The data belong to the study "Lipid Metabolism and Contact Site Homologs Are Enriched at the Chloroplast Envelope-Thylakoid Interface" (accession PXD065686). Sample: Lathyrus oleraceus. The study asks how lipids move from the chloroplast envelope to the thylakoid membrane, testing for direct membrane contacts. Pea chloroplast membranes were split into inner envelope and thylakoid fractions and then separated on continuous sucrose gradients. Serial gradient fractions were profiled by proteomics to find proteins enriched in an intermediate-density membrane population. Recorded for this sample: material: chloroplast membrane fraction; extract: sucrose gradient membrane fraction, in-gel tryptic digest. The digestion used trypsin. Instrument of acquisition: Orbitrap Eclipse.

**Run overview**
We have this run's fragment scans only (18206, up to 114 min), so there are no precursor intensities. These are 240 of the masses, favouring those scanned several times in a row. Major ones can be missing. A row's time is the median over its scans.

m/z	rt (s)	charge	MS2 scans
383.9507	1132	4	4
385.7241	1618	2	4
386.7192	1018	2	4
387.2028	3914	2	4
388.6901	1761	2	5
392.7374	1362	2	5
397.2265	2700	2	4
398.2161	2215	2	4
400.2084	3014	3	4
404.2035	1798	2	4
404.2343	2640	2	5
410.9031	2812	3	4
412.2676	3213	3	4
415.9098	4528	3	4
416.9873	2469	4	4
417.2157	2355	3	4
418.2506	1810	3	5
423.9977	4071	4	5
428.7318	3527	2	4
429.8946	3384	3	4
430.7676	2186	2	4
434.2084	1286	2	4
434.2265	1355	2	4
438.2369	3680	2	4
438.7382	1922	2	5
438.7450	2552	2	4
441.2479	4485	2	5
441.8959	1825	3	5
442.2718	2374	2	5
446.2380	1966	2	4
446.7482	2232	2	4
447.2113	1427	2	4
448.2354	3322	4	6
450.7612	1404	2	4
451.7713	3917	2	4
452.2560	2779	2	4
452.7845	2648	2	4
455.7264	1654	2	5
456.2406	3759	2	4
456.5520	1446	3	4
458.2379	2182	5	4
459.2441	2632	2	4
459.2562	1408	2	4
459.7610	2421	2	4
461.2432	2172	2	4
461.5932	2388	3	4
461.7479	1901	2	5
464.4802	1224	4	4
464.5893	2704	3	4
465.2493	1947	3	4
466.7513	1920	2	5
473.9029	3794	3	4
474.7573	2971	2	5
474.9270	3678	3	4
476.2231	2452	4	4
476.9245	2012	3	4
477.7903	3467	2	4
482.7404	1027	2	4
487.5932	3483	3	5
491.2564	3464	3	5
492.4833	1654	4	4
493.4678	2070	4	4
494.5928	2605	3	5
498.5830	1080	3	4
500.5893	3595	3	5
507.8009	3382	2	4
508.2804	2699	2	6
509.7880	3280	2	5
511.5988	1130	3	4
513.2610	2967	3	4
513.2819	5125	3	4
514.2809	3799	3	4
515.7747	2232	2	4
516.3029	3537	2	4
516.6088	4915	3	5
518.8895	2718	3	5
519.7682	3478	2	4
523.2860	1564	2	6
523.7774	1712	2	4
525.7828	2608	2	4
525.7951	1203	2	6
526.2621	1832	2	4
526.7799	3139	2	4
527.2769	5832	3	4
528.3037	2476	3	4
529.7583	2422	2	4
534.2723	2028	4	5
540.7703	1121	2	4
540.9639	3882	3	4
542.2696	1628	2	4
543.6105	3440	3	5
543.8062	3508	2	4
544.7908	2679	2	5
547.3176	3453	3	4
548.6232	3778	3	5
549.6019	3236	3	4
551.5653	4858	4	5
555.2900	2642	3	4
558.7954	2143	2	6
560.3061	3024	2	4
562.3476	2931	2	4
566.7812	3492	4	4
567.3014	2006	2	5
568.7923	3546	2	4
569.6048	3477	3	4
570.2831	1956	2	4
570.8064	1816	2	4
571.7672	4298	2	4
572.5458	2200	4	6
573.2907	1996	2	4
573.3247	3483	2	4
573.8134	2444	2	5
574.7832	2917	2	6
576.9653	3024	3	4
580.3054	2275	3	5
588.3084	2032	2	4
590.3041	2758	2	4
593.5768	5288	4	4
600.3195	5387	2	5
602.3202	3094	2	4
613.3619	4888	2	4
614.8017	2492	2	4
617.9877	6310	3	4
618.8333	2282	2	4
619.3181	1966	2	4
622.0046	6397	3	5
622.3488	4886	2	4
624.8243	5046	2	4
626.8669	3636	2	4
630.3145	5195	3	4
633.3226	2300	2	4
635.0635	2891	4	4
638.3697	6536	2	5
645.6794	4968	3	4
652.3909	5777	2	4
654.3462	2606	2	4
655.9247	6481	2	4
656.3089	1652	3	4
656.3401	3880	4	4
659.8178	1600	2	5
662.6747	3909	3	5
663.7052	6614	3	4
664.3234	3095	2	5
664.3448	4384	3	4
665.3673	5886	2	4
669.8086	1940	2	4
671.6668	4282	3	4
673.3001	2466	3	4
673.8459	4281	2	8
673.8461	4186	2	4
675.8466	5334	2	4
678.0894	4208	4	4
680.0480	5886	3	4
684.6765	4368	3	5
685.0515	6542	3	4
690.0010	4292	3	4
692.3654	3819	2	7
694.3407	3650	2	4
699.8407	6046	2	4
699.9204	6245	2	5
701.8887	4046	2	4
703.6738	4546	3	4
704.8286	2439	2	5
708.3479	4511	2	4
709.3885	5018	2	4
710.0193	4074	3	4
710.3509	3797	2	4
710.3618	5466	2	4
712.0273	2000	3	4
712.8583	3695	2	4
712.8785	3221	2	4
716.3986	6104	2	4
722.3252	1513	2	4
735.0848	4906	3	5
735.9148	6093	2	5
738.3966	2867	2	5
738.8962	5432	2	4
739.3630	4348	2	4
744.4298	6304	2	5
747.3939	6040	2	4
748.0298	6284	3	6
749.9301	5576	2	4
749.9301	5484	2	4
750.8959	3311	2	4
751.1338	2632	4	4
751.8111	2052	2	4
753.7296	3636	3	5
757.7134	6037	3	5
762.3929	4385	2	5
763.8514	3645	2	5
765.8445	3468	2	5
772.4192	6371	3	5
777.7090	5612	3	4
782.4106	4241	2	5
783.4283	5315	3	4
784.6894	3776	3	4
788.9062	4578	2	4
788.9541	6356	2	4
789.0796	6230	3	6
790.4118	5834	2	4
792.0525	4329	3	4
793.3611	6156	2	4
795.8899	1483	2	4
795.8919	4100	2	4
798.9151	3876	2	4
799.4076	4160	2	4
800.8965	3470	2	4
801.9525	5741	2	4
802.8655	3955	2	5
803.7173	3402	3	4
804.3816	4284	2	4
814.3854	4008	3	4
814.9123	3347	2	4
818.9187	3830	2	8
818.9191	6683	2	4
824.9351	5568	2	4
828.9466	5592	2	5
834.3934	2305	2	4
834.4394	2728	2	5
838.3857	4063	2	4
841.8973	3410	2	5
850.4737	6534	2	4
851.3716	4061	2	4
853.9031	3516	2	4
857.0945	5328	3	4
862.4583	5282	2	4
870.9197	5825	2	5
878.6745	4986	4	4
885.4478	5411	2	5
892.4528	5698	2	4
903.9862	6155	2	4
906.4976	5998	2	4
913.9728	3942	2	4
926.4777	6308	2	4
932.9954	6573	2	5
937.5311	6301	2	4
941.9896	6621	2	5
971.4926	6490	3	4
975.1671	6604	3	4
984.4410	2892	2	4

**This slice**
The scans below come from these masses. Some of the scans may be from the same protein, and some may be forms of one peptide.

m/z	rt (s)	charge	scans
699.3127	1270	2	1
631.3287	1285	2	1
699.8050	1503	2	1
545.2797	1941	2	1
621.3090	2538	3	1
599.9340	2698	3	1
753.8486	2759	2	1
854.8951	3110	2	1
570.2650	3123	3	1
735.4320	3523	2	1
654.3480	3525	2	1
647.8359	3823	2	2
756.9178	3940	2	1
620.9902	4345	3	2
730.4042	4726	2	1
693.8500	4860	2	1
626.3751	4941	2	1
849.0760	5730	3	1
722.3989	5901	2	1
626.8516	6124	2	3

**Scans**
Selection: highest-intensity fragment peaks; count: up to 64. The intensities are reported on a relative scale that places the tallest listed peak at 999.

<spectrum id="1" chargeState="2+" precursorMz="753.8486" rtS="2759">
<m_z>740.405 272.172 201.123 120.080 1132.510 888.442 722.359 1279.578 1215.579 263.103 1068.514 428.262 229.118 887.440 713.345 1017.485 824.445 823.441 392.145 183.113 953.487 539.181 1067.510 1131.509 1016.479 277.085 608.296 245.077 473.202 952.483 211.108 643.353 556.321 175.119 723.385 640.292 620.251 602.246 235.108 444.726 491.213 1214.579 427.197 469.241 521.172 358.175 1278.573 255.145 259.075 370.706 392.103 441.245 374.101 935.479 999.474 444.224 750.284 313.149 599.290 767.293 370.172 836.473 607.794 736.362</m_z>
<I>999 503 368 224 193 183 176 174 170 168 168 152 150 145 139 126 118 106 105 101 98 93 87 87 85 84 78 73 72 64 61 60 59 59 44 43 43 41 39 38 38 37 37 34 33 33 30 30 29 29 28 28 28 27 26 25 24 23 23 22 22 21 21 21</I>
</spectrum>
Suggested sequence: EVFDEM(ox)PSQGVPR (99%)
Matched peaks:
| m/z | ion |
|---|---|
| 120.080 | immonium F |
| 175.119 | y1 |
| 201.123 | a2 |
| 211.108 | b2-18 |
| 229.118 | b2 |
| 235.108 | int FD-28 |
| 245.077 | int DE |
| 255.145 | y2-17 |
| 259.075 | int EM(ox)-18 |
| 263.103 | int FD |
| 272.172 | y2 |
| 277.085 | int EM(ox) |
| 313.149 | int PSQ |
| 358.175 | b3-18 |
| 370.172 | int PSQG |
| 370.706 | y7^2 |
| 392.145 | int FDE |
| 428.262 | y4 |
| 444.224 | y8^2 |
| 469.241 | int PSQGV |
| 473.202 | b4-18 |
| 491.213 | b4 |
| 539.181 | int FDEM(ox) |
| 556.321 | y5 |
| 602.246 | b5-18 |
| 620.251 | b5 |
| 643.353 | y6 |
| 723.385 | y7-17 |
| 740.405 | y7 |
| 767.293 | b6 |
| 823.441 | y8-64 |
| 887.440 | y8 |
| 952.483 | y9-64 |
| 1016.479 | y9 |
| 1067.510 | y10-64 |
| 1131.509 | y10 |
| 1214.579 | y11-64 |
| 1278.573 | y11 |

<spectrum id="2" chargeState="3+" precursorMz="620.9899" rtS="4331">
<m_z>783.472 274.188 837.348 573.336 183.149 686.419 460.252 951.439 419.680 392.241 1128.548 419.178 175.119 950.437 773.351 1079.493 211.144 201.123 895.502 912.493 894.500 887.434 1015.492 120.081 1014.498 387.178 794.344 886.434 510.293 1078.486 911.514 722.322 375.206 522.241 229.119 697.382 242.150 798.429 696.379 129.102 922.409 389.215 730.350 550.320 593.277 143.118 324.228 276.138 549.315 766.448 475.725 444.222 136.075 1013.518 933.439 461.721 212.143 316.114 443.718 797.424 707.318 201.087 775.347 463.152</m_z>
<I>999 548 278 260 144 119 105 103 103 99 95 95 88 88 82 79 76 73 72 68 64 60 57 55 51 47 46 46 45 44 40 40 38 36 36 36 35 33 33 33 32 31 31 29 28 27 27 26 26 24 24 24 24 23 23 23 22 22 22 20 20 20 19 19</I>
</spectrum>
Suggested sequence: M(ox)KVM(ox)AEDLQPLLADVR (99%)
Matched peaks:
| m/z | ion |
|---|---|
| 175.119 | y1 |
| 183.149 | int PL-28 |
| 201.087 | int AE |
| 201.123 | int DL-28 |
| 211.144 | int PL |
| 229.119 | int DL |
| 242.150 | int LQ |
| 274.188 | y2 |
| 276.138 | b2 |
| 316.114 | int AED |
| 324.228 | int PLL |
| 375.206 | b3 |
| 389.215 | y3 |
| 392.241 | y7^2 |
| 419.178 | b7^2 |
| 460.252 | y4 |
| 463.152 | int M(ox)AED |
| 510.293 | int PLLAD |
| 522.241 | b4 |
| 573.336 | y5 |
| 593.277 | b5 |
| 686.419 | y6 |
| 722.322 | b6 |
| 766.448 | y7-17 |
| 773.351 | b7-64 |
| 783.472 | y7 |
| 837.348 | b7 |
| 886.434 | b8-64 |
| 894.500 | y8-17 |
| 895.502 | y8-17 13C |
| 950.437 | b8 |
| 951.439 | b8 13C |
| 1014.498 | b9-64 |
| 1078.486 | b9 |

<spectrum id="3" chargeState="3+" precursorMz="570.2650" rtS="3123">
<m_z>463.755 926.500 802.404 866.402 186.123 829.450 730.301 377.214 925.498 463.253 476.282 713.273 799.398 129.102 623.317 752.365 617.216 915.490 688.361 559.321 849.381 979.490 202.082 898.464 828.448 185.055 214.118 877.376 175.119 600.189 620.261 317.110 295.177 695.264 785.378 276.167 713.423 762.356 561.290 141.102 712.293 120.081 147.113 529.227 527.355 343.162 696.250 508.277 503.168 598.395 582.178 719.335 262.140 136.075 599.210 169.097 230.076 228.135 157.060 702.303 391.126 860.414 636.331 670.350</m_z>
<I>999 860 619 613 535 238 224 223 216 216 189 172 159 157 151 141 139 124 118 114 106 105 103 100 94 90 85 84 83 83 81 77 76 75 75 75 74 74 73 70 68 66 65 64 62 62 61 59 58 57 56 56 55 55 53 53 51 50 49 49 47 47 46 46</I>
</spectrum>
Suggested sequence: SNDADNLINEM(ox)VTTR (99%)
Matched peaks:
| m/z | ion |
|---|---|
| 175.119 | y1 |
| 185.055 | b2-17 |
| 202.082 | b2 |
| 276.167 | y2 |
| 317.110 | b3 |
| 343.162 | int DNL |
| 377.214 | y3 |
| 391.126 | int NEM(ox) |
| 476.282 | y4 |
| 503.168 | b5 |
| 559.321 | y5-64 |
| 599.210 | b6-18 |
| 600.189 | b6-17 |
| 617.216 | b6 |
| 623.317 | y5 |
| 688.361 | y6-64 |
| 702.303 | a7 |
| 712.293 | b7-18 |
| 713.273 | b7-17 |
| 730.301 | b7 |
| 752.365 | y6 |
| 802.404 | y7-64 |
| 849.381 | y7-17 |
| 866.402 | y7 |
| 915.490 | y8-64 |
| 979.490 | y8 |

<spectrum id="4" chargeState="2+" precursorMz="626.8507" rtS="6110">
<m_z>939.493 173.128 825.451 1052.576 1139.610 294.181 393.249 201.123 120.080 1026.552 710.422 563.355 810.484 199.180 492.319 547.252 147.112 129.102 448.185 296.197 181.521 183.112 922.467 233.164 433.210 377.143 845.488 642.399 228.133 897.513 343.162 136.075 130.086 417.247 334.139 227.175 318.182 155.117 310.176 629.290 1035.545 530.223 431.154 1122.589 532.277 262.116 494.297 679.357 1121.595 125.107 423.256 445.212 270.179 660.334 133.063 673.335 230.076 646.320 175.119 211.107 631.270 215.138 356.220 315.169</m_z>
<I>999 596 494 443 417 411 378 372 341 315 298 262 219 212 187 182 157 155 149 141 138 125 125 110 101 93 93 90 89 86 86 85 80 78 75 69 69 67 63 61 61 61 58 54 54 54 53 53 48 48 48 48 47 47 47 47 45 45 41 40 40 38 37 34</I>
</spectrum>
Suggested sequence: LSLNDFAVVFK (99%)
Matched peaks:
| m/z | ion |
|---|---|
| 120.080 | immonium F |
| 129.102 | y1-18 |
| 130.086 | y1-17 |
| 147.112 | y1 |
| 173.128 | a2 |
| 183.112 | b2-18 |
| 201.123 | b2 |
| 228.133 | int LN |
| 230.076 | int ND |
| 270.179 | int AVV |
| 294.181 | y2 |
| 296.197 | b3-18 |
| 315.169 | int SLN |
| 318.182 | int FAV |
| 334.139 | int DFA |
| 343.162 | int LND |
| 377.143 | int NDF |
| 393.249 | y3 |
| 417.247 | int FAVV |
| 433.210 | int DFAV |
| 448.185 | int NDFA |
| 492.319 | y4 |
| 563.355 | y5 |
| 710.422 | y6 |
| 825.451 | y7 |
| 922.467 | y8-17 |
| 939.493 | y8 |
| 1035.545 | y9-17 |
| 1052.576 | y9 |
| 1121.595 | y10-18 |
| 1122.589 | y10-17 |
| 1139.610 | y10 |

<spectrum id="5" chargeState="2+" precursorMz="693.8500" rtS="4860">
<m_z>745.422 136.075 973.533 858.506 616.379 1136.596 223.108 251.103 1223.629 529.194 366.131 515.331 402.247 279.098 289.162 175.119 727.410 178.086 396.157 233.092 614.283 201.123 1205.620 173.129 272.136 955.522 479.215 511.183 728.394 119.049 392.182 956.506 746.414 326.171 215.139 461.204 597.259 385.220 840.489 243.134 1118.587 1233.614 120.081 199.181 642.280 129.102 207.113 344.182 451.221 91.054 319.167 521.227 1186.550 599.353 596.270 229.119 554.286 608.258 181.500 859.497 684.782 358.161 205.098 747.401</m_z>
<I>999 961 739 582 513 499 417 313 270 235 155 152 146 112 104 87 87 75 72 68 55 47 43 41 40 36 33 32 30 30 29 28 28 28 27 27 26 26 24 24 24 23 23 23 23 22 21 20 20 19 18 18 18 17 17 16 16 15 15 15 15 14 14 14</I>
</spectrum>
Suggested sequence: YSYDIETLINR (99%)
Matched peaks:
| m/z | ion |
|---|---|
| 136.075 | immonium Y |
| 175.119 | y1 |
| 201.123 | int DI-28 |
| 215.139 | int TL |
| 223.108 | a2 |
| 229.119 | int DI |
| 233.092 | b2-18 |
| 243.134 | int IE |
| 251.103 | b2 |
| 272.136 | y2-17 |
| 279.098 | int YD |
| 289.162 | y2 |
| 326.171 | int IET-18 |
| 344.182 | int IET |
| 358.161 | int DIE |
| 366.131 | int SYD |
| 385.220 | y3-17 |
| 392.182 | int YDI |
| 396.157 | b3-18 |
| 402.247 | y3 |
| 479.215 | int SYDI |
| 511.183 | b4-18 |
| 515.331 | y4 |
| 521.227 | int YDIE |
| 529.194 | b4 |
| 599.353 | y5-17 |
| 614.283 | a5 |
| 616.379 | y5 |
| 642.280 | b5 |
| 727.410 | y6-18 |
| 728.394 | y6-17 |
| 745.422 | y6 |
| 840.489 | y7-18 |
| 858.506 | y7 |
| 955.522 | y8-18 |
| 956.506 | y8-17 |
| 973.533 | y8 |
| 1118.587 | y9-18 |
| 1136.596 | y9 |
| 1205.620 | y10-18 |
| 1223.629 | y10 |

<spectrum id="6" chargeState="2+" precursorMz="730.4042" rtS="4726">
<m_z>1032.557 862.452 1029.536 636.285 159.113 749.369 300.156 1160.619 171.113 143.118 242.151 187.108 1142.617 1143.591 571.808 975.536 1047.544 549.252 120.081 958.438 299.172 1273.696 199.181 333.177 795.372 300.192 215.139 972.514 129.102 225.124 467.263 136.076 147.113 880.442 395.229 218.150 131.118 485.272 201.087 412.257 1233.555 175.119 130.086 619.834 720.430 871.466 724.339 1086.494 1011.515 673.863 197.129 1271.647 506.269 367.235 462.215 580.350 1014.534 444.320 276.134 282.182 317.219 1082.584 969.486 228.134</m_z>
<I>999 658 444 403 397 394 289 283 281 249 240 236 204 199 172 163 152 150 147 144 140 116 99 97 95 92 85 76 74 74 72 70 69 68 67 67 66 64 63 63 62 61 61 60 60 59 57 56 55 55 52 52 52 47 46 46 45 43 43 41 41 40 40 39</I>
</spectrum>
Suggested sequence: SVLQGILLSSEGEK (99%)
Matched peaks:
| m/z | ion |
|---|---|
| 129.102 | y1-18 |
| 130.086 | y1-17 |
| 143.118 | int GI-28 |
| 147.113 | y1 |
| 159.113 | a2 |
| 171.113 | int GI |
| 187.108 | b2 |
| 242.151 | int LQ |
| 282.182 | b3-18 |
| 299.172 | int LQG |
| 300.192 | b3 |
| 333.177 | y3 |
| 412.257 | int LQGI |
| 462.215 | y4 |
| 467.263 | b5-18 |
| 485.272 | b5 |
| 549.252 | y5 |
| 571.808 | y11-18^2 |
| 580.350 | b6-18 |
| 636.285 | y6 |
| 749.369 | y7 |
| 862.452 | y8 |
| 975.536 | y9 |
| 1032.557 | y10 |
| 1143.591 | y11-17 |
| 1160.619 | y11 |
| 1273.696 | y12 |

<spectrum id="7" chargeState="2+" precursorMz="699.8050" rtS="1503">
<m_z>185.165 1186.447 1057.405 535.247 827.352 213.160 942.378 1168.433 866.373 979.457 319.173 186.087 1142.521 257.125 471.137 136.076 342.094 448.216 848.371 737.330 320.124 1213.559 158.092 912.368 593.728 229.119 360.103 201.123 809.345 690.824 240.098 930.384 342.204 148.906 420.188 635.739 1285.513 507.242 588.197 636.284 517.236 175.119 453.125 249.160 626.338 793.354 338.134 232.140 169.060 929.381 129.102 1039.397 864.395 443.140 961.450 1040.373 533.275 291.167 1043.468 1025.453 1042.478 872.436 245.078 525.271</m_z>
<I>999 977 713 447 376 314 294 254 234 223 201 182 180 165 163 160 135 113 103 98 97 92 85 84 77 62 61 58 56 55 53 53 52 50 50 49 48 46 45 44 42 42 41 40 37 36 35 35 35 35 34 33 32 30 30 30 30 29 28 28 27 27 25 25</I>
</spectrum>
Suggested sequence: LVEN(deam)DEYSESGR (99%)
Matched peaks:
| m/z | ion |
|---|---|
| 136.076 | immonium Y |
| 158.092 | y1-17 |
| 175.119 | y1 |
| 185.165 | a2 |
| 201.123 | int VE-28 |
| 213.160 | b2 |
| 229.119 | int VE |
| 232.140 | y2 |
| 245.078 | int EN(deam) |
| 319.173 | y3 |
| 342.094 | int EN(deam)D-18 |
| 342.204 | b3 |
| 360.103 | int EN(deam)D |
| 448.216 | y4 |
| 517.236 | y5-18 |
| 535.247 | y5 |
| 593.728 | y10^2 |
| 809.345 | y7-18 |
| 827.352 | y7 |
| 942.378 | y8 |
| 1039.397 | y9-18 |
| 1040.373 | y9-17 |
| 1057.405 | y9 |
| 1168.433 | y10-18 |
| 1186.447 | y10 |
| 1285.513 | y11 |

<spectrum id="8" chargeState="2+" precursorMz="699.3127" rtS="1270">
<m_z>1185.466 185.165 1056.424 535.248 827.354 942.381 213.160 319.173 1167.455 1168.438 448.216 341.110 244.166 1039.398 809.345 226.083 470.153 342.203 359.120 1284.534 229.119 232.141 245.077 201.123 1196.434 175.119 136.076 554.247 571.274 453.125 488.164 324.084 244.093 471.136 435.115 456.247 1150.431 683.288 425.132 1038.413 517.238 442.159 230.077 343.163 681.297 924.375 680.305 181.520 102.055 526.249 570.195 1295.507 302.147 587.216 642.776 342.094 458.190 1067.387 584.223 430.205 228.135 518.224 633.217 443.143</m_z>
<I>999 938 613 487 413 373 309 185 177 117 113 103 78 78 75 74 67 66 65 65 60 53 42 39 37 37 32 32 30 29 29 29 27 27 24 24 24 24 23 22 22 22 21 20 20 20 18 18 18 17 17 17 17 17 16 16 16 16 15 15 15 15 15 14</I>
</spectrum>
Compared with scan 7, this peptide measures about 0.98 Da lighter. Recurring here: scan 7's b3, y1, y2, y3, y4, y5, y7 and y8. Shifted by that mass: scan 7's y9 to 1056.424, y10 to 1185.466, y11 to 1284.534.
Suggested sequence: LVENDEYSESGR (99%)
Matched peaks:
| m/z | ion |
|---|---|
| 102.055 | immonium E |
| 136.076 | immonium Y |
| 175.119 | y1 |
| 185.165 | a2 |
| 201.123 | int VE-28 |
| 213.160 | b2 |
| 226.083 | int EN-18 |
| 229.119 | int VE |
| 230.077 | int ND |
| 232.141 | y2 |
| 244.093 | int EN |
| 245.077 | int DE |
| 302.147 | y3-17 |
| 319.173 | y3 |
| 341.110 | int END-18 |
| 342.203 | b3 |
| 343.163 | int VEN |
| 359.120 | int END |
| 430.205 | y4-18 |
| 448.216 | y4 |
| 456.247 | b4 |
| 458.190 | int VEND |
| 488.164 | int ENDE |
| 517.238 | y5-18 |
| 518.224 | y5-17 |
| 535.248 | y5 |
| 554.247 | b5-17 |
| 571.274 | b5 |
| 642.776 | y11^2 |
| 680.305 | y6-18 |
| 683.288 | b6-17 |
| 809.345 | y7-18 |
| 827.354 | y7 |
| 924.375 | y8-18 |
| 942.381 | y8 |
| 1038.413 | y9-18 |
| 1039.398 | y9-17 |
| 1056.424 | y9 |
| 1167.455 | y10-18 |
| 1168.438 | y10-17 |
| 1185.466 | y10 |
| 1284.534 | y11 |

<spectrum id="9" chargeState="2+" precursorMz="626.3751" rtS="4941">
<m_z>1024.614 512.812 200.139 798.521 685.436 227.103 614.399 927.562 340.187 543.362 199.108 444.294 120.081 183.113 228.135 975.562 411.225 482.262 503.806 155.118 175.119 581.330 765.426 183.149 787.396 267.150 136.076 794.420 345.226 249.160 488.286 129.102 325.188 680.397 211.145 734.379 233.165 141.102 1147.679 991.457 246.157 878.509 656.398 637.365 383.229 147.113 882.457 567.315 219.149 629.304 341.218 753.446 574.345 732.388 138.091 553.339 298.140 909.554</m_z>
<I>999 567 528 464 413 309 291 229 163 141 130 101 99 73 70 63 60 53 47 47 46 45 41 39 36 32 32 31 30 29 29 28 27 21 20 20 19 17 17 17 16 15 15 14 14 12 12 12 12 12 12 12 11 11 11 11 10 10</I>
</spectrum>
Suggested sequence: NLPELAAVVVAR (99%)
Matched peaks:
| m/z | ion |
|---|---|
| 175.119 | y1 |
| 183.149 | int LP-28 |
| 199.108 | int PE-28 |
| 200.139 | a2 |
| 211.145 | int LP |
| 227.103 | int PE |
| 228.135 | b2 |
| 246.157 | y2 |
| 325.188 | b3 |
| 340.187 | int LPE |
| 341.218 | int AAVV |
| 345.226 | y3 |
| 411.225 | int PELA |
| 444.294 | y4 |
| 482.262 | int PELAA |
| 503.806 | y10-18^2 |
| 512.812 | y10^2 |
| 543.362 | y5 |
| 567.315 | b5 |
| 581.330 | int PELAAV |
| 614.399 | y6 |
| 685.436 | y7 |
| 798.521 | y8 |
| 909.554 | y9-18 |
| 927.562 | y9 |
| 1024.614 | y10 |

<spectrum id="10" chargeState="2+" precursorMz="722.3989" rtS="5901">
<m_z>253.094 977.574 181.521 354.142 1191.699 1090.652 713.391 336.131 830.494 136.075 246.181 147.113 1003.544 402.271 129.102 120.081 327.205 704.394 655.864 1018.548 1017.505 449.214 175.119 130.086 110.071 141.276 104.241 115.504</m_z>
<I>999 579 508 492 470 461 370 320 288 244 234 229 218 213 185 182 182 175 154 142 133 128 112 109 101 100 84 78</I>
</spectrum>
Suggested sequence: DHTIFSLIDGVVK (99%)
Matched peaks:
| m/z | ion |
|---|---|
| 110.071 | immonium H |
| 120.081 | immonium F |
| 129.102 | y1-18 |
| 130.086 | y1-17 |
| 147.113 | y1 |
| 246.181 | y2 |
| 253.094 | b2 |
| 336.131 | b3-18 |
| 354.142 | b3 |
| 402.271 | y4 |
| 449.214 | b4-18 |
| 713.391 | parent-18^2 |
| 830.494 | y8 |
| 977.574 | y9 |
| 1090.652 | y10 |
| 1191.699 | y11 |

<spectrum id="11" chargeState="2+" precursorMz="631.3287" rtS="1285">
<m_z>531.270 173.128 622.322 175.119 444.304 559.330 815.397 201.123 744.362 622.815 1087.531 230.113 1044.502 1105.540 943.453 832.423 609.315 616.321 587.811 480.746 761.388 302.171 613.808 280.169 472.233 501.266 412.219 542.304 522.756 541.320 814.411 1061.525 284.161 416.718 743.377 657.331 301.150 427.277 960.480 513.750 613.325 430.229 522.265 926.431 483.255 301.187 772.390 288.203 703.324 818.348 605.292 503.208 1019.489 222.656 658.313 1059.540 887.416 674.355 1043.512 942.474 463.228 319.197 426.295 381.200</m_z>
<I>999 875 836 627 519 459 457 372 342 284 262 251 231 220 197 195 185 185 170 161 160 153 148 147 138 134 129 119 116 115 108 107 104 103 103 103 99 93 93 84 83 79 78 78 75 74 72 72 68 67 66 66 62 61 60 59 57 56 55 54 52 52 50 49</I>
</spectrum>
Suggested sequence: SLTQASDDLRR (99%)
Matched peaks:
| m/z | ion |
|---|---|
| 173.128 | a2 |
| 175.119 | y1 |
| 201.123 | b2 |
| 230.113 | int TQ |
| 284.161 | b3-18 |
| 301.150 | int TQA |
| 302.171 | b3 |
| 381.200 | y6^2 |
| 412.219 | b4-18 |
| 416.718 | y7^2 |
| 426.295 | y3-18 |
| 427.277 | y3-17 |
| 430.229 | b4 |
| 444.304 | y3 |
| 472.233 | y8-17^2 |
| 480.746 | y8^2 |
| 483.255 | b5-18 |
| 501.266 | b5 |
| 522.265 | y9-18^2 |
| 522.756 | y9-17^2 |
| 531.270 | y9^2 |
| 541.320 | y4-18 |
| 542.304 | y4-17 |
| 559.330 | y4 |
| 587.811 | y10^2 |
| 622.322 | parent-18^2 |
| 622.815 | parent-17^2 |
| 657.331 | y5-17 |
| 674.355 | y5 |
| 703.324 | b7 |
| 743.377 | y6-18 |
| 744.362 | y6-17 |
| 761.388 | y6 |
| 814.411 | y7-18 |
| 815.397 | y7-17 |
| 818.348 | b8 |
| 832.423 | y7 |
| 942.474 | y8-18 |
| 943.453 | y8-17 |
| 960.480 | y8 |
| 1043.512 | y9-18 |
| 1044.502 | y9-17 |
| 1059.540 | a10 |
| 1061.525 | y9 |
| 1087.531 | b10 |

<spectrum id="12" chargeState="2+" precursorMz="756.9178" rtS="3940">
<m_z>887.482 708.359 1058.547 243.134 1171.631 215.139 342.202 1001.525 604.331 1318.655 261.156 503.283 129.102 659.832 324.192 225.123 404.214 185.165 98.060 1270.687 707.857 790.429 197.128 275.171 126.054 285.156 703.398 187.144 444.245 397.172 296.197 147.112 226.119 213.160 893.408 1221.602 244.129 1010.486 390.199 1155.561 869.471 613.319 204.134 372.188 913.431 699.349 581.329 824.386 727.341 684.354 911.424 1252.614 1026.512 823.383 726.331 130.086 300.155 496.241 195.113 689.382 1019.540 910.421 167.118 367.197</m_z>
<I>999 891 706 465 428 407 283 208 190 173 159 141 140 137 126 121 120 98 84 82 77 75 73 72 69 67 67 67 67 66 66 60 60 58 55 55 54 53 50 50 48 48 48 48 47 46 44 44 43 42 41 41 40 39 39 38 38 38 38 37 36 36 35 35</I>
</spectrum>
Suggested sequence: ELVLGNPSVTVEAGK (99%)
Matched peaks:
| m/z | ion |
|---|---|
| 129.102 | y1-18 |
| 130.086 | y1-17 |
| 147.112 | y1 |
| 185.165 | int LV-28 |
| 204.134 | y2 |
| 213.160 | int LV |
| 215.139 | a2 |
| 225.123 | b2-18 |
| 243.134 | b2 |
| 275.171 | y3 |
| 285.156 | int LGN |
| 300.155 | int VEA |
| 324.192 | b3-18 |
| 342.202 | b3 |
| 404.214 | y4 |
| 444.245 | y9^2 |
| 503.283 | y5 |
| 604.331 | y6 |
| 613.319 | int PSVTVE |
| 703.398 | y7 |
| 790.429 | y8 |
| 869.471 | y9-18 |
| 887.482 | y9 |
| 1001.525 | y10 |
| 1058.547 | y11 |
| 1171.631 | y12 |

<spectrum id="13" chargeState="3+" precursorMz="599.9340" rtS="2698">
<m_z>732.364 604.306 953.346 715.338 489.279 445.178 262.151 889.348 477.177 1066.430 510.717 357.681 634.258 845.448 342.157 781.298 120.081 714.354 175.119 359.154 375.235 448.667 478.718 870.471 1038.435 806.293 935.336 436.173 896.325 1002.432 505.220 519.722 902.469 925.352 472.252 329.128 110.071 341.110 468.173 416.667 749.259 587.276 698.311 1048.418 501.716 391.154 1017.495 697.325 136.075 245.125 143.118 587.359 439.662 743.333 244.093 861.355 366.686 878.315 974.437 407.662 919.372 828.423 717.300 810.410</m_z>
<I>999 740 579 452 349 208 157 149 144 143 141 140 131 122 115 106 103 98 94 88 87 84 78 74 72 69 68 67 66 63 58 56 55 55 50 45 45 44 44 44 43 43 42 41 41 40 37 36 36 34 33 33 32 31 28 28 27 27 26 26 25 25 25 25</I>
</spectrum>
Suggested sequence: FGHYEM(ox)DGLQDNLSR (99%)
Matched peaks:
| m/z | ion |
|---|---|
| 110.071 | immonium H |
| 120.081 | immonium F |
| 136.075 | immonium Y |
| 175.119 | y1 |
| 244.093 | int QD |
| 245.125 | y2-17 |
| 262.151 | y2 |
| 342.157 | b3 |
| 357.681 | y6-18^2 |
| 366.686 | y6^2 |
| 375.235 | y3 |
| 391.154 | b6^2 |
| 439.662 | b7-18^2 |
| 448.667 | b7^2 |
| 468.173 | b8-18^2 |
| 472.252 | y4-17 |
| 477.177 | b8^2 |
| 489.279 | y4 |
| 505.220 | b4 |
| 587.276 | y5-17 |
| 604.306 | y5 |
| 634.258 | b5 |
| 714.354 | y6-18 |
| 715.338 | y6-17 |
| 717.300 | b6-64 |
| 732.364 | y6 |
| 781.298 | b6 |
| 828.423 | y7-17 |
| 845.448 | y7 |
| 878.315 | b7-18 |
| 889.348 | b8-64 |
| 896.325 | b7 |
| 902.469 | y8 |
| 925.352 | a8 |
| 935.336 | b8-18 |
| 953.346 | b8 |
| 1002.432 | b9-64 |
| 1017.495 | y9 |
| 1038.435 | a9 |
| 1048.418 | b9-18 |
| 1066.430 | b9 |

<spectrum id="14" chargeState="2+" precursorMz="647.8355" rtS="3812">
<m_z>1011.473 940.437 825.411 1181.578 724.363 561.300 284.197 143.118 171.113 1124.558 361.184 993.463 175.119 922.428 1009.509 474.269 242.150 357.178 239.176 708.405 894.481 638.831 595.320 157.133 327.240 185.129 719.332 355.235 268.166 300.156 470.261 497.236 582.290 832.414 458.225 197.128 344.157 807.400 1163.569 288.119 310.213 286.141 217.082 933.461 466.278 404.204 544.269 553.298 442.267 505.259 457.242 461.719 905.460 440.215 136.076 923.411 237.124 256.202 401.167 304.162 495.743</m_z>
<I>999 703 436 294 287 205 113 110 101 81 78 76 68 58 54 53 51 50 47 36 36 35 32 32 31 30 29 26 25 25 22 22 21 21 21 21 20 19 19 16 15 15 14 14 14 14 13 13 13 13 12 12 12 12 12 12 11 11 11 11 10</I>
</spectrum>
Suggested sequence: IGIADTYSLGER (99%)
Matched peaks:
| m/z | ion |
|---|---|
| 136.076 | immonium Y |
| 143.118 | a2 |
| 157.133 | int IA-28 |
| 171.113 | b2 |
| 175.119 | y1 |
| 185.129 | int IA |
| 217.082 | int DT |
| 242.150 | int GIA |
| 256.202 | a3 |
| 284.197 | b3 |
| 288.119 | int ADT |
| 300.156 | int IAD |
| 304.162 | y2 |
| 327.240 | a4 |
| 344.157 | y3-17 |
| 355.235 | b4 |
| 357.178 | int GIAD |
| 361.184 | y3 |
| 404.204 | y7-18^2 |
| 442.267 | a5 |
| 457.242 | y4-17 |
| 461.719 | y8-18^2 |
| 470.261 | b5 |
| 474.269 | y4 |
| 497.236 | y9-18^2 |
| 544.269 | y5-17 |
| 553.298 | b6-18 |
| 561.300 | y5 |
| 582.290 | y11-18^2 |
| 638.831 | parent-18^2 |
| 724.363 | y6 |
| 807.400 | y7-18 |
| 825.411 | y7 |
| 922.428 | y8-18 |
| 923.411 | y8-17 |
| 940.437 | y8 |
| 993.463 | y9-18 |
| 1011.473 | y9 |
| 1124.558 | y10 |
| 1163.569 | y11-18 |
| 1181.578 | y11 |
Likely interfering peptide: DGIDWIEYKR, charge 2, m/z 647.83; its peaks: b3 286.141, b4 401.167, y3 466.278, y4 595.320, y5 708.405, y6 894.481, y7 1009.509

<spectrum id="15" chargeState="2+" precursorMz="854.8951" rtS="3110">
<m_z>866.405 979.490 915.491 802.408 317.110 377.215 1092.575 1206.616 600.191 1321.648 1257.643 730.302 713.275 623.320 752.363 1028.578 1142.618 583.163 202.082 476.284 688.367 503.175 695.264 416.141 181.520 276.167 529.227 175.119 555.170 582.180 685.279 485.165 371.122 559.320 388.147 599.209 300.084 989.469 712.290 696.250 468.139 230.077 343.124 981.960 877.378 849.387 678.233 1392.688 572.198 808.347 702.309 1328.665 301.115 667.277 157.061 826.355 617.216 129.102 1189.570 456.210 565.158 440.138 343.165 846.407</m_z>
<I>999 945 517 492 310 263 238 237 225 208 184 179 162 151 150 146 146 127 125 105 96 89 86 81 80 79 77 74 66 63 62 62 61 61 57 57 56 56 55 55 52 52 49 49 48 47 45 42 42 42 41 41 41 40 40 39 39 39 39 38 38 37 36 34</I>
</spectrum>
Same neutral mass as scan 3, at another charge and at about the same time. The peaks in common include scan 3's y1, y2, y3, y4, y5, y6, y7 and y8.
Suggested sequence: SNDADNLINEM(ox)VTTR (99%)
Matched peaks:
| m/z | ion |
|---|---|
| 175.119 | y1 |
| 202.082 | b2 |
| 230.077 | int ND |
| 276.167 | y2 |
| 300.084 | b3-17 |
| 301.115 | int NDA |
| 317.110 | b3 |
| 343.165 | int DNL |
| 371.122 | b4-17 |
| 377.215 | y3 |
| 388.147 | b4 |
| 416.141 | int NDAD |
| 476.284 | y4 |
| 485.165 | b5-18 |
| 503.175 | b5 |
| 559.320 | y5-64 |
| 599.209 | b6-18 |
| 600.191 | b6-17 |
| 617.216 | b6 |
| 623.320 | y5 |
| 688.367 | y6-64 |
| 702.309 | a7 |
| 712.290 | b7-18 |
| 713.275 | b7-17 |
| 730.302 | b7 |
| 752.363 | y6 |
| 802.408 | y7-64 |
| 826.355 | b8-17 |
| 849.387 | y7-17 |
| 866.405 | y7 |
| 915.491 | y8-64 |
| 979.490 | y8 |
| 1028.578 | y9-64 |
| 1092.575 | y9 |
| 1142.618 | y10-64 |
| 1206.616 | y10 |
| 1257.643 | y11-64 |
| 1321.648 | y11 |
| 1392.688 | y12 |

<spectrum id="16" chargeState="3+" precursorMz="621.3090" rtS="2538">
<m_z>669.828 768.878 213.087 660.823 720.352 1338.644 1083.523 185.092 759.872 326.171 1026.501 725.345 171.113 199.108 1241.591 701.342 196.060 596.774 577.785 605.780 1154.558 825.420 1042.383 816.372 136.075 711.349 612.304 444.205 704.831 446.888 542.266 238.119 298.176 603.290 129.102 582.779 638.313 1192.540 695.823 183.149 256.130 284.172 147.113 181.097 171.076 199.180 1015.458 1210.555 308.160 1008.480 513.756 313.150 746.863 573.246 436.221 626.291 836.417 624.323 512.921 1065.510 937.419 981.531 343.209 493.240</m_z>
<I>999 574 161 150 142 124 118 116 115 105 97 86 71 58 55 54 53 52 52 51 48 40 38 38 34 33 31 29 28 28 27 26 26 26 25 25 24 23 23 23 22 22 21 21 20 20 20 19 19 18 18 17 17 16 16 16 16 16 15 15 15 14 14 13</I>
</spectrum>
Suggested sequence: DPIPTPSAGPLDKEC(cam)HK (99%)
Matched peaks:
| m/z | ion |
|---|---|
| 129.102 | y1-18 |
| 147.113 | y1 |
| 171.113 | int PT-28 |
| 181.097 | int PT-18 |
| 185.092 | a2 |
| 199.108 | int PT |
| 213.087 | b2 |
| 238.119 | int PSA-18 |
| 256.130 | int PSA |
| 284.172 | y2 |
| 298.176 | a3 |
| 308.160 | b3-18 |
| 313.150 | int PSAG |
| 326.171 | b3 |
| 444.205 | y3 |
| 512.921 | y14^3 |
| 513.756 | y8^2 |
| 542.266 | y9^2 |
| 573.246 | y4 |
| 577.785 | y10^2 |
| 660.823 | y12-18^2 |
| 669.828 | y12^2 |
| 701.342 | y5 |
| 711.349 | y13-18^2 |
| 720.352 | y13^2 |
| 759.872 | y14-18^2 |
| 768.878 | y14^2 |
| 816.372 | y6 |
| 825.420 | y15^2 |
| 836.417 | b9 |
| 1026.501 | y8 |
| 1065.510 | y9-18 |
| 1083.523 | y9 |
| 1154.558 | y10 |
| 1241.591 | y11 |
| 1338.644 | y12 |

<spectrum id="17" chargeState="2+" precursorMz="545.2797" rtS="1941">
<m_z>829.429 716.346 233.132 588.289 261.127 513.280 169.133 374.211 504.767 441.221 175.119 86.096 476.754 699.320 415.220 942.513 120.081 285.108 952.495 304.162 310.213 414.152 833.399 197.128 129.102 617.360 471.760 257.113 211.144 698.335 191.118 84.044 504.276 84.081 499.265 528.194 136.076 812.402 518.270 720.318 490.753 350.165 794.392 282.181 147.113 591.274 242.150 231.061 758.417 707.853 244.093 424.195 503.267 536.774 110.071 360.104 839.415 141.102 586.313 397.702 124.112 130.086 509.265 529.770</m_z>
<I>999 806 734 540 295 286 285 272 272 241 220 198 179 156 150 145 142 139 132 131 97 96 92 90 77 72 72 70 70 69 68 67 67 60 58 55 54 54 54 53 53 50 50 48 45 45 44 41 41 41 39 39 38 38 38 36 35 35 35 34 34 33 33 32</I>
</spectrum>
Suggested sequence: M(ox)LLQFHER (99%)
Matched peaks:
| m/z | ion |
|---|---|
| 84.044 | immonium E-18 |
| 86.096 | immonium L/I |
| 110.071 | immonium H |
| 120.081 | immonium F |
| 175.119 | y1 |
| 197.128 | b2-64 |
| 233.132 | a2 |
| 242.150 | int LQ |
| 261.127 | b2 |
| 304.162 | y2 |
| 310.213 | b3-64 |
| 350.165 | y5-17^2 |
| 374.211 | b3 |
| 415.220 | y6^2 |
| 424.195 | y3-17 |
| 441.221 | y3 |
| 471.760 | y7^2 |
| 513.280 | parent-64^2 |
| 588.289 | y4 |
| 698.335 | y5-18 |
| 699.320 | y5-17 |
| 716.346 | y5 |
| 812.402 | y6-17 |
| 829.429 | y6 |
| 942.513 | y7 |

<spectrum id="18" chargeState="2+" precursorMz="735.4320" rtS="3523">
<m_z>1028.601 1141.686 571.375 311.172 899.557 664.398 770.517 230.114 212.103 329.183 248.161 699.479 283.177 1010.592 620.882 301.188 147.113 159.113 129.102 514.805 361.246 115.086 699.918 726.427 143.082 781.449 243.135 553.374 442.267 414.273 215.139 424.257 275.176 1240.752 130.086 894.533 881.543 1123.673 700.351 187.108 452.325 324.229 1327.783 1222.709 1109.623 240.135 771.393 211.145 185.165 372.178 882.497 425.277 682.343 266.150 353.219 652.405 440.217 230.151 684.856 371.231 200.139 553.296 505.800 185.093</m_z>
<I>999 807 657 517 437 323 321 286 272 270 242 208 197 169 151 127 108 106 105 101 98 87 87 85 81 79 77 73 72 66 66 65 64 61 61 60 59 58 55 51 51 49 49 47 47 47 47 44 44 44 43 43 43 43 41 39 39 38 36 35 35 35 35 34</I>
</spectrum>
Suggested sequence: AASVIEEAKPLLTK (99%)
Matched peaks:
| m/z | ion |
|---|---|
| 115.086 | a2 |
| 129.102 | y1-18 |
| 130.086 | y1-17 |
| 143.082 | b2 |
| 147.113 | y1 |
| 159.113 | int SV-28 |
| 187.108 | int SV |
| 200.139 | int AK |
| 211.145 | int PL |
| 212.103 | b3-18 |
| 215.139 | int LT |
| 230.114 | b3 |
| 230.151 | y2-18 |
| 243.135 | int IE |
| 248.161 | y2 |
| 301.188 | a4 |
| 311.172 | b4-18 |
| 324.229 | int PLL |
| 329.183 | b4 |
| 361.246 | y3 |
| 371.231 | int ASVI |
| 372.178 | int IEE |
| 414.273 | a5 |
| 424.257 | b5-18 |
| 425.277 | int PLLT |
| 442.267 | b5 |
| 452.325 | int KPLL |
| 505.800 | y9-18^2 |
| 514.805 | y9^2 |
| 553.296 | b6-18 |
| 553.374 | y5-18 |
| 620.882 | y11^2 |
| 664.398 | y12^2 |
| 682.343 | b7-18 |
| 699.479 | y6 |
| 699.918 | y13^2 |
| 700.351 | b7 |
| 726.427 | parent-18^2 |
| 770.517 | y7 |
| 771.393 | b8 |
| 881.543 | y8-18 |
| 899.557 | y8 |
| 1010.592 | y9-18 |
| 1028.601 | y9 |
| 1109.623 | b11 |
| 1123.673 | y10-18 |
| 1141.686 | y10 |
| 1222.709 | b12 |
| 1240.752 | y11 |
| 1327.783 | y12 |

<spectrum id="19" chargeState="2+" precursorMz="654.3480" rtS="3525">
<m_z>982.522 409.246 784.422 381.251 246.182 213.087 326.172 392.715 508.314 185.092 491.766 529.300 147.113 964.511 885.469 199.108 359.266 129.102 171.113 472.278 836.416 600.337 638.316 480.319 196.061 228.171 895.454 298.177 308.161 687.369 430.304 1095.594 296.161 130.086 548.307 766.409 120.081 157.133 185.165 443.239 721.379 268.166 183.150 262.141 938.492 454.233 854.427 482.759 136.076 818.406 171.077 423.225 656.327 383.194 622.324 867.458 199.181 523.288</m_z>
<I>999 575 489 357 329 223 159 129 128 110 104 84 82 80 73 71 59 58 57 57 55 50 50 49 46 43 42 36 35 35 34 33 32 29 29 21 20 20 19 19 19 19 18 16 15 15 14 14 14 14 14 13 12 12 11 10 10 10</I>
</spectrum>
Relative to scan 16, the neutral mass is about 554.22 Da lighter. The peaks in common include scan 16's b2, b3, b9 and y1. Shifted by that mass: that scan's y6 to 262.141 (y2 here), y8 to 472.278 (y4 here), y9 to 529.300 (y5 here), y10 to 600.337 (y6 here), y11 to 687.369 (y7 here).
Suggested sequence: DPIPTPSAGPLDK (99%)
Matched peaks:
| m/z | ion |
|---|---|
| 129.102 | y1-18 |
| 130.086 | y1-17 |
| 147.113 | y1 |
| 171.113 | int PT-28 |
| 185.092 | a2 |
| 199.108 | int PT |
| 213.087 | b2 |
| 262.141 | y2 |
| 268.166 | int GPL |
| 296.161 | int PTP |
| 298.177 | a3 |
| 308.161 | b3-18 |
| 326.172 | b3 |
| 383.194 | int PTPS |
| 392.715 | y8^2 |
| 409.246 | int PIPT |
| 423.225 | b4 |
| 443.239 | y9^2 |
| 454.233 | int PTPSA |
| 472.278 | y4 |
| 482.759 | y10-18^2 |
| 491.766 | y10^2 |
| 523.288 | int PSAGPL |
| 529.300 | y5 |
| 548.307 | y11^2 |
| 600.337 | y6 |
| 687.369 | y7 |
| 766.409 | y8-18 |
| 784.422 | y8 |
| 818.406 | b9-18 |
| 836.416 | b9 |
| 867.458 | y9-18 |
| 885.469 | y9 |
| 964.511 | y10-18 |
| 982.522 | y10 |

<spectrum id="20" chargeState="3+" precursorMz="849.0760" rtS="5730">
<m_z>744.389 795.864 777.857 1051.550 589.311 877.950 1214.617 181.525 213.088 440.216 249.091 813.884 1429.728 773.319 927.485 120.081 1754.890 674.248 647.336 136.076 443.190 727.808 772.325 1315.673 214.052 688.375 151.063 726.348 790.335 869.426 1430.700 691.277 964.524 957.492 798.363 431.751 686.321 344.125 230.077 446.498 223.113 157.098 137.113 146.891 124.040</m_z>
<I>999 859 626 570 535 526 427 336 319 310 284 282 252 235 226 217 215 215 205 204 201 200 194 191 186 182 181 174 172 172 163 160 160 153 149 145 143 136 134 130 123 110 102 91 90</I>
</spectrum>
Suggested sequence: TM(ox)NDGGVVPDINTYSYLVHTFGK at M+1 (90%)
Matched peaks:
| m/z | ion |
|---|---|
| 120.081 | immonium F |
| 136.076 | immonium Y |
| 157.098 | int GV |
| 213.088 | int PD |
| 230.077 | int ND |
| 249.091 | b2 |
| 440.216 | int PDIN |
| 589.311 | y5 |
| 674.248 | b7-17 |
| 688.375 | y6 |
| 691.277 | b7 |
| 726.348 | b8-64 |
| 772.325 | b8-18 |
| 773.319 | b8-17 |
| 790.335 | b8 |
| 869.426 | y15-17^2 |
| 877.950 | y15^2 |
| 927.485 | y16^2 |
| 964.524 | y8 |
| 1051.550 | y9 |
| 1214.617 | y10 |
| 1315.673 | y11 |
| 1429.728 | y12 |
| 1754.890 | y15 |

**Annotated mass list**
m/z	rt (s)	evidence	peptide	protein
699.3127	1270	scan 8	LVENDEYSESGR	Beta-glucosidase-like sfr2 (A0A9D4X830)
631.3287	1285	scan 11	SLTQASDDLRR	Protein TRIGALACTOSYLDIACYLGLYCEROL 2 (A0A9D4WXR6)
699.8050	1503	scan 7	LVEN(deam)DEYSESGR	Beta-glucosidase-like sfr2 (A0A9D4X830)
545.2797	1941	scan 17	M(ox)LLQFHER	Beta-glucosidase-like sfr2 (A0A9D4X830)
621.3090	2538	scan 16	DPIPTPSAGPLDKEC(cam)HK	Protein TRIGALACTOSYLDIACYLGLYCEROL 2 (A0A9D4WXR6)
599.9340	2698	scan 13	FGHYEM(ox)DGLQDNLSR	Beta-glucosidase-like sfr2 (A0A9D4X830)
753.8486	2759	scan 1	EVFDEM(ox)PSQGVPR	Pentatricopeptide repeat-containing protein (A0A9D5APR3)
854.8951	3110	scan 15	SNDADNLINEM(ox)VTTR	Pentatricopeptide repeat-containing protein (A0A9D5APR3)
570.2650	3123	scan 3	SNDADNLINEM(ox)VTTR	Pentatricopeptide repeat-containing protein (A0A9D5APR3)
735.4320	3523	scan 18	AASVIEEAKPLLTK	Protein TRIGALACTOSYLDIACYLGLYCEROL 2 (A0A9D4WXR6)
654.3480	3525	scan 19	DPIPTPSAGPLDK	Protein TRIGALACTOSYLDIACYLGLYCEROL 2 (A0A9D4WXR6)
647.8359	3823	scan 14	IGIADTYSLGER	Protein TRIGALACTOSYLDIACYLGLYCEROL 2 (A0A9D4WXR6)
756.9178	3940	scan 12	ELVLGNPSVTVEAGK	Pentatricopeptide repeat-containing protein (A0A9D5APR3)
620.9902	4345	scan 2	M(ox)KVM(ox)AEDLQPLLADVR	Protein TRIGALACTOSYLDIACYLGLYCEROL 2 (A0A9D4WXR6)
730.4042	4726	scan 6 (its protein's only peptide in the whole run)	SVLQGILLSSEGEK	Sugar phosphate transporter domain-containing protein (A0A9D4WVT7) (rests on one peptide)
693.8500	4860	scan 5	YSYDIETLINR	Pentatricopeptide repeat-containing protein (A0A9D5APR3)
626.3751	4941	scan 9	NLPELAAVVVAR	Pentatricopeptide repeat-containing protein (A0A9D5APR3)
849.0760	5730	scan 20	TM(ox)NDGGVVPDINTYSYLVHTFGK at M+1	Pentatricopeptide repeat-containing protein (A0A9D5APR3)
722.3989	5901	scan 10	DHTIFSLIDGVVK	Large ribosomal subunit protein bL27c (A0A9D5AM20)
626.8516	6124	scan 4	LSLNDFAVVFK	Pentatricopeptide repeat-containing protein (A0A9D5APR3)

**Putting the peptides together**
- Scans 1, 3, 4, 5, 9, 12, 15 and 20: 7 peptides of Pentatricopeptide repeat-containing protein (KIW84_041768, A0A9D5APR3). These scans cover residues 54-79, 100-110, 159-171, 269-291, 610-624 and 740-751 of its 861 residues.
- Scans 2, 11, 14, 16, 18 and 19: 6 peptides of Protein TRIGALACTOSYLDIACYLGLYCEROL 2 (KIW84_055277, A0A9D4WXR6). These scans cover residues 190-206, 242-283 and 297-307 of its 366 residues.
- Scans 7, 8, 13 and 17: 3 peptides of Beta-glucosidase-like sfr2 (KIW84_040807, A0A9D4X830). These scans cover residues 410-421, 431-438 and 589-603 of its 630 residues.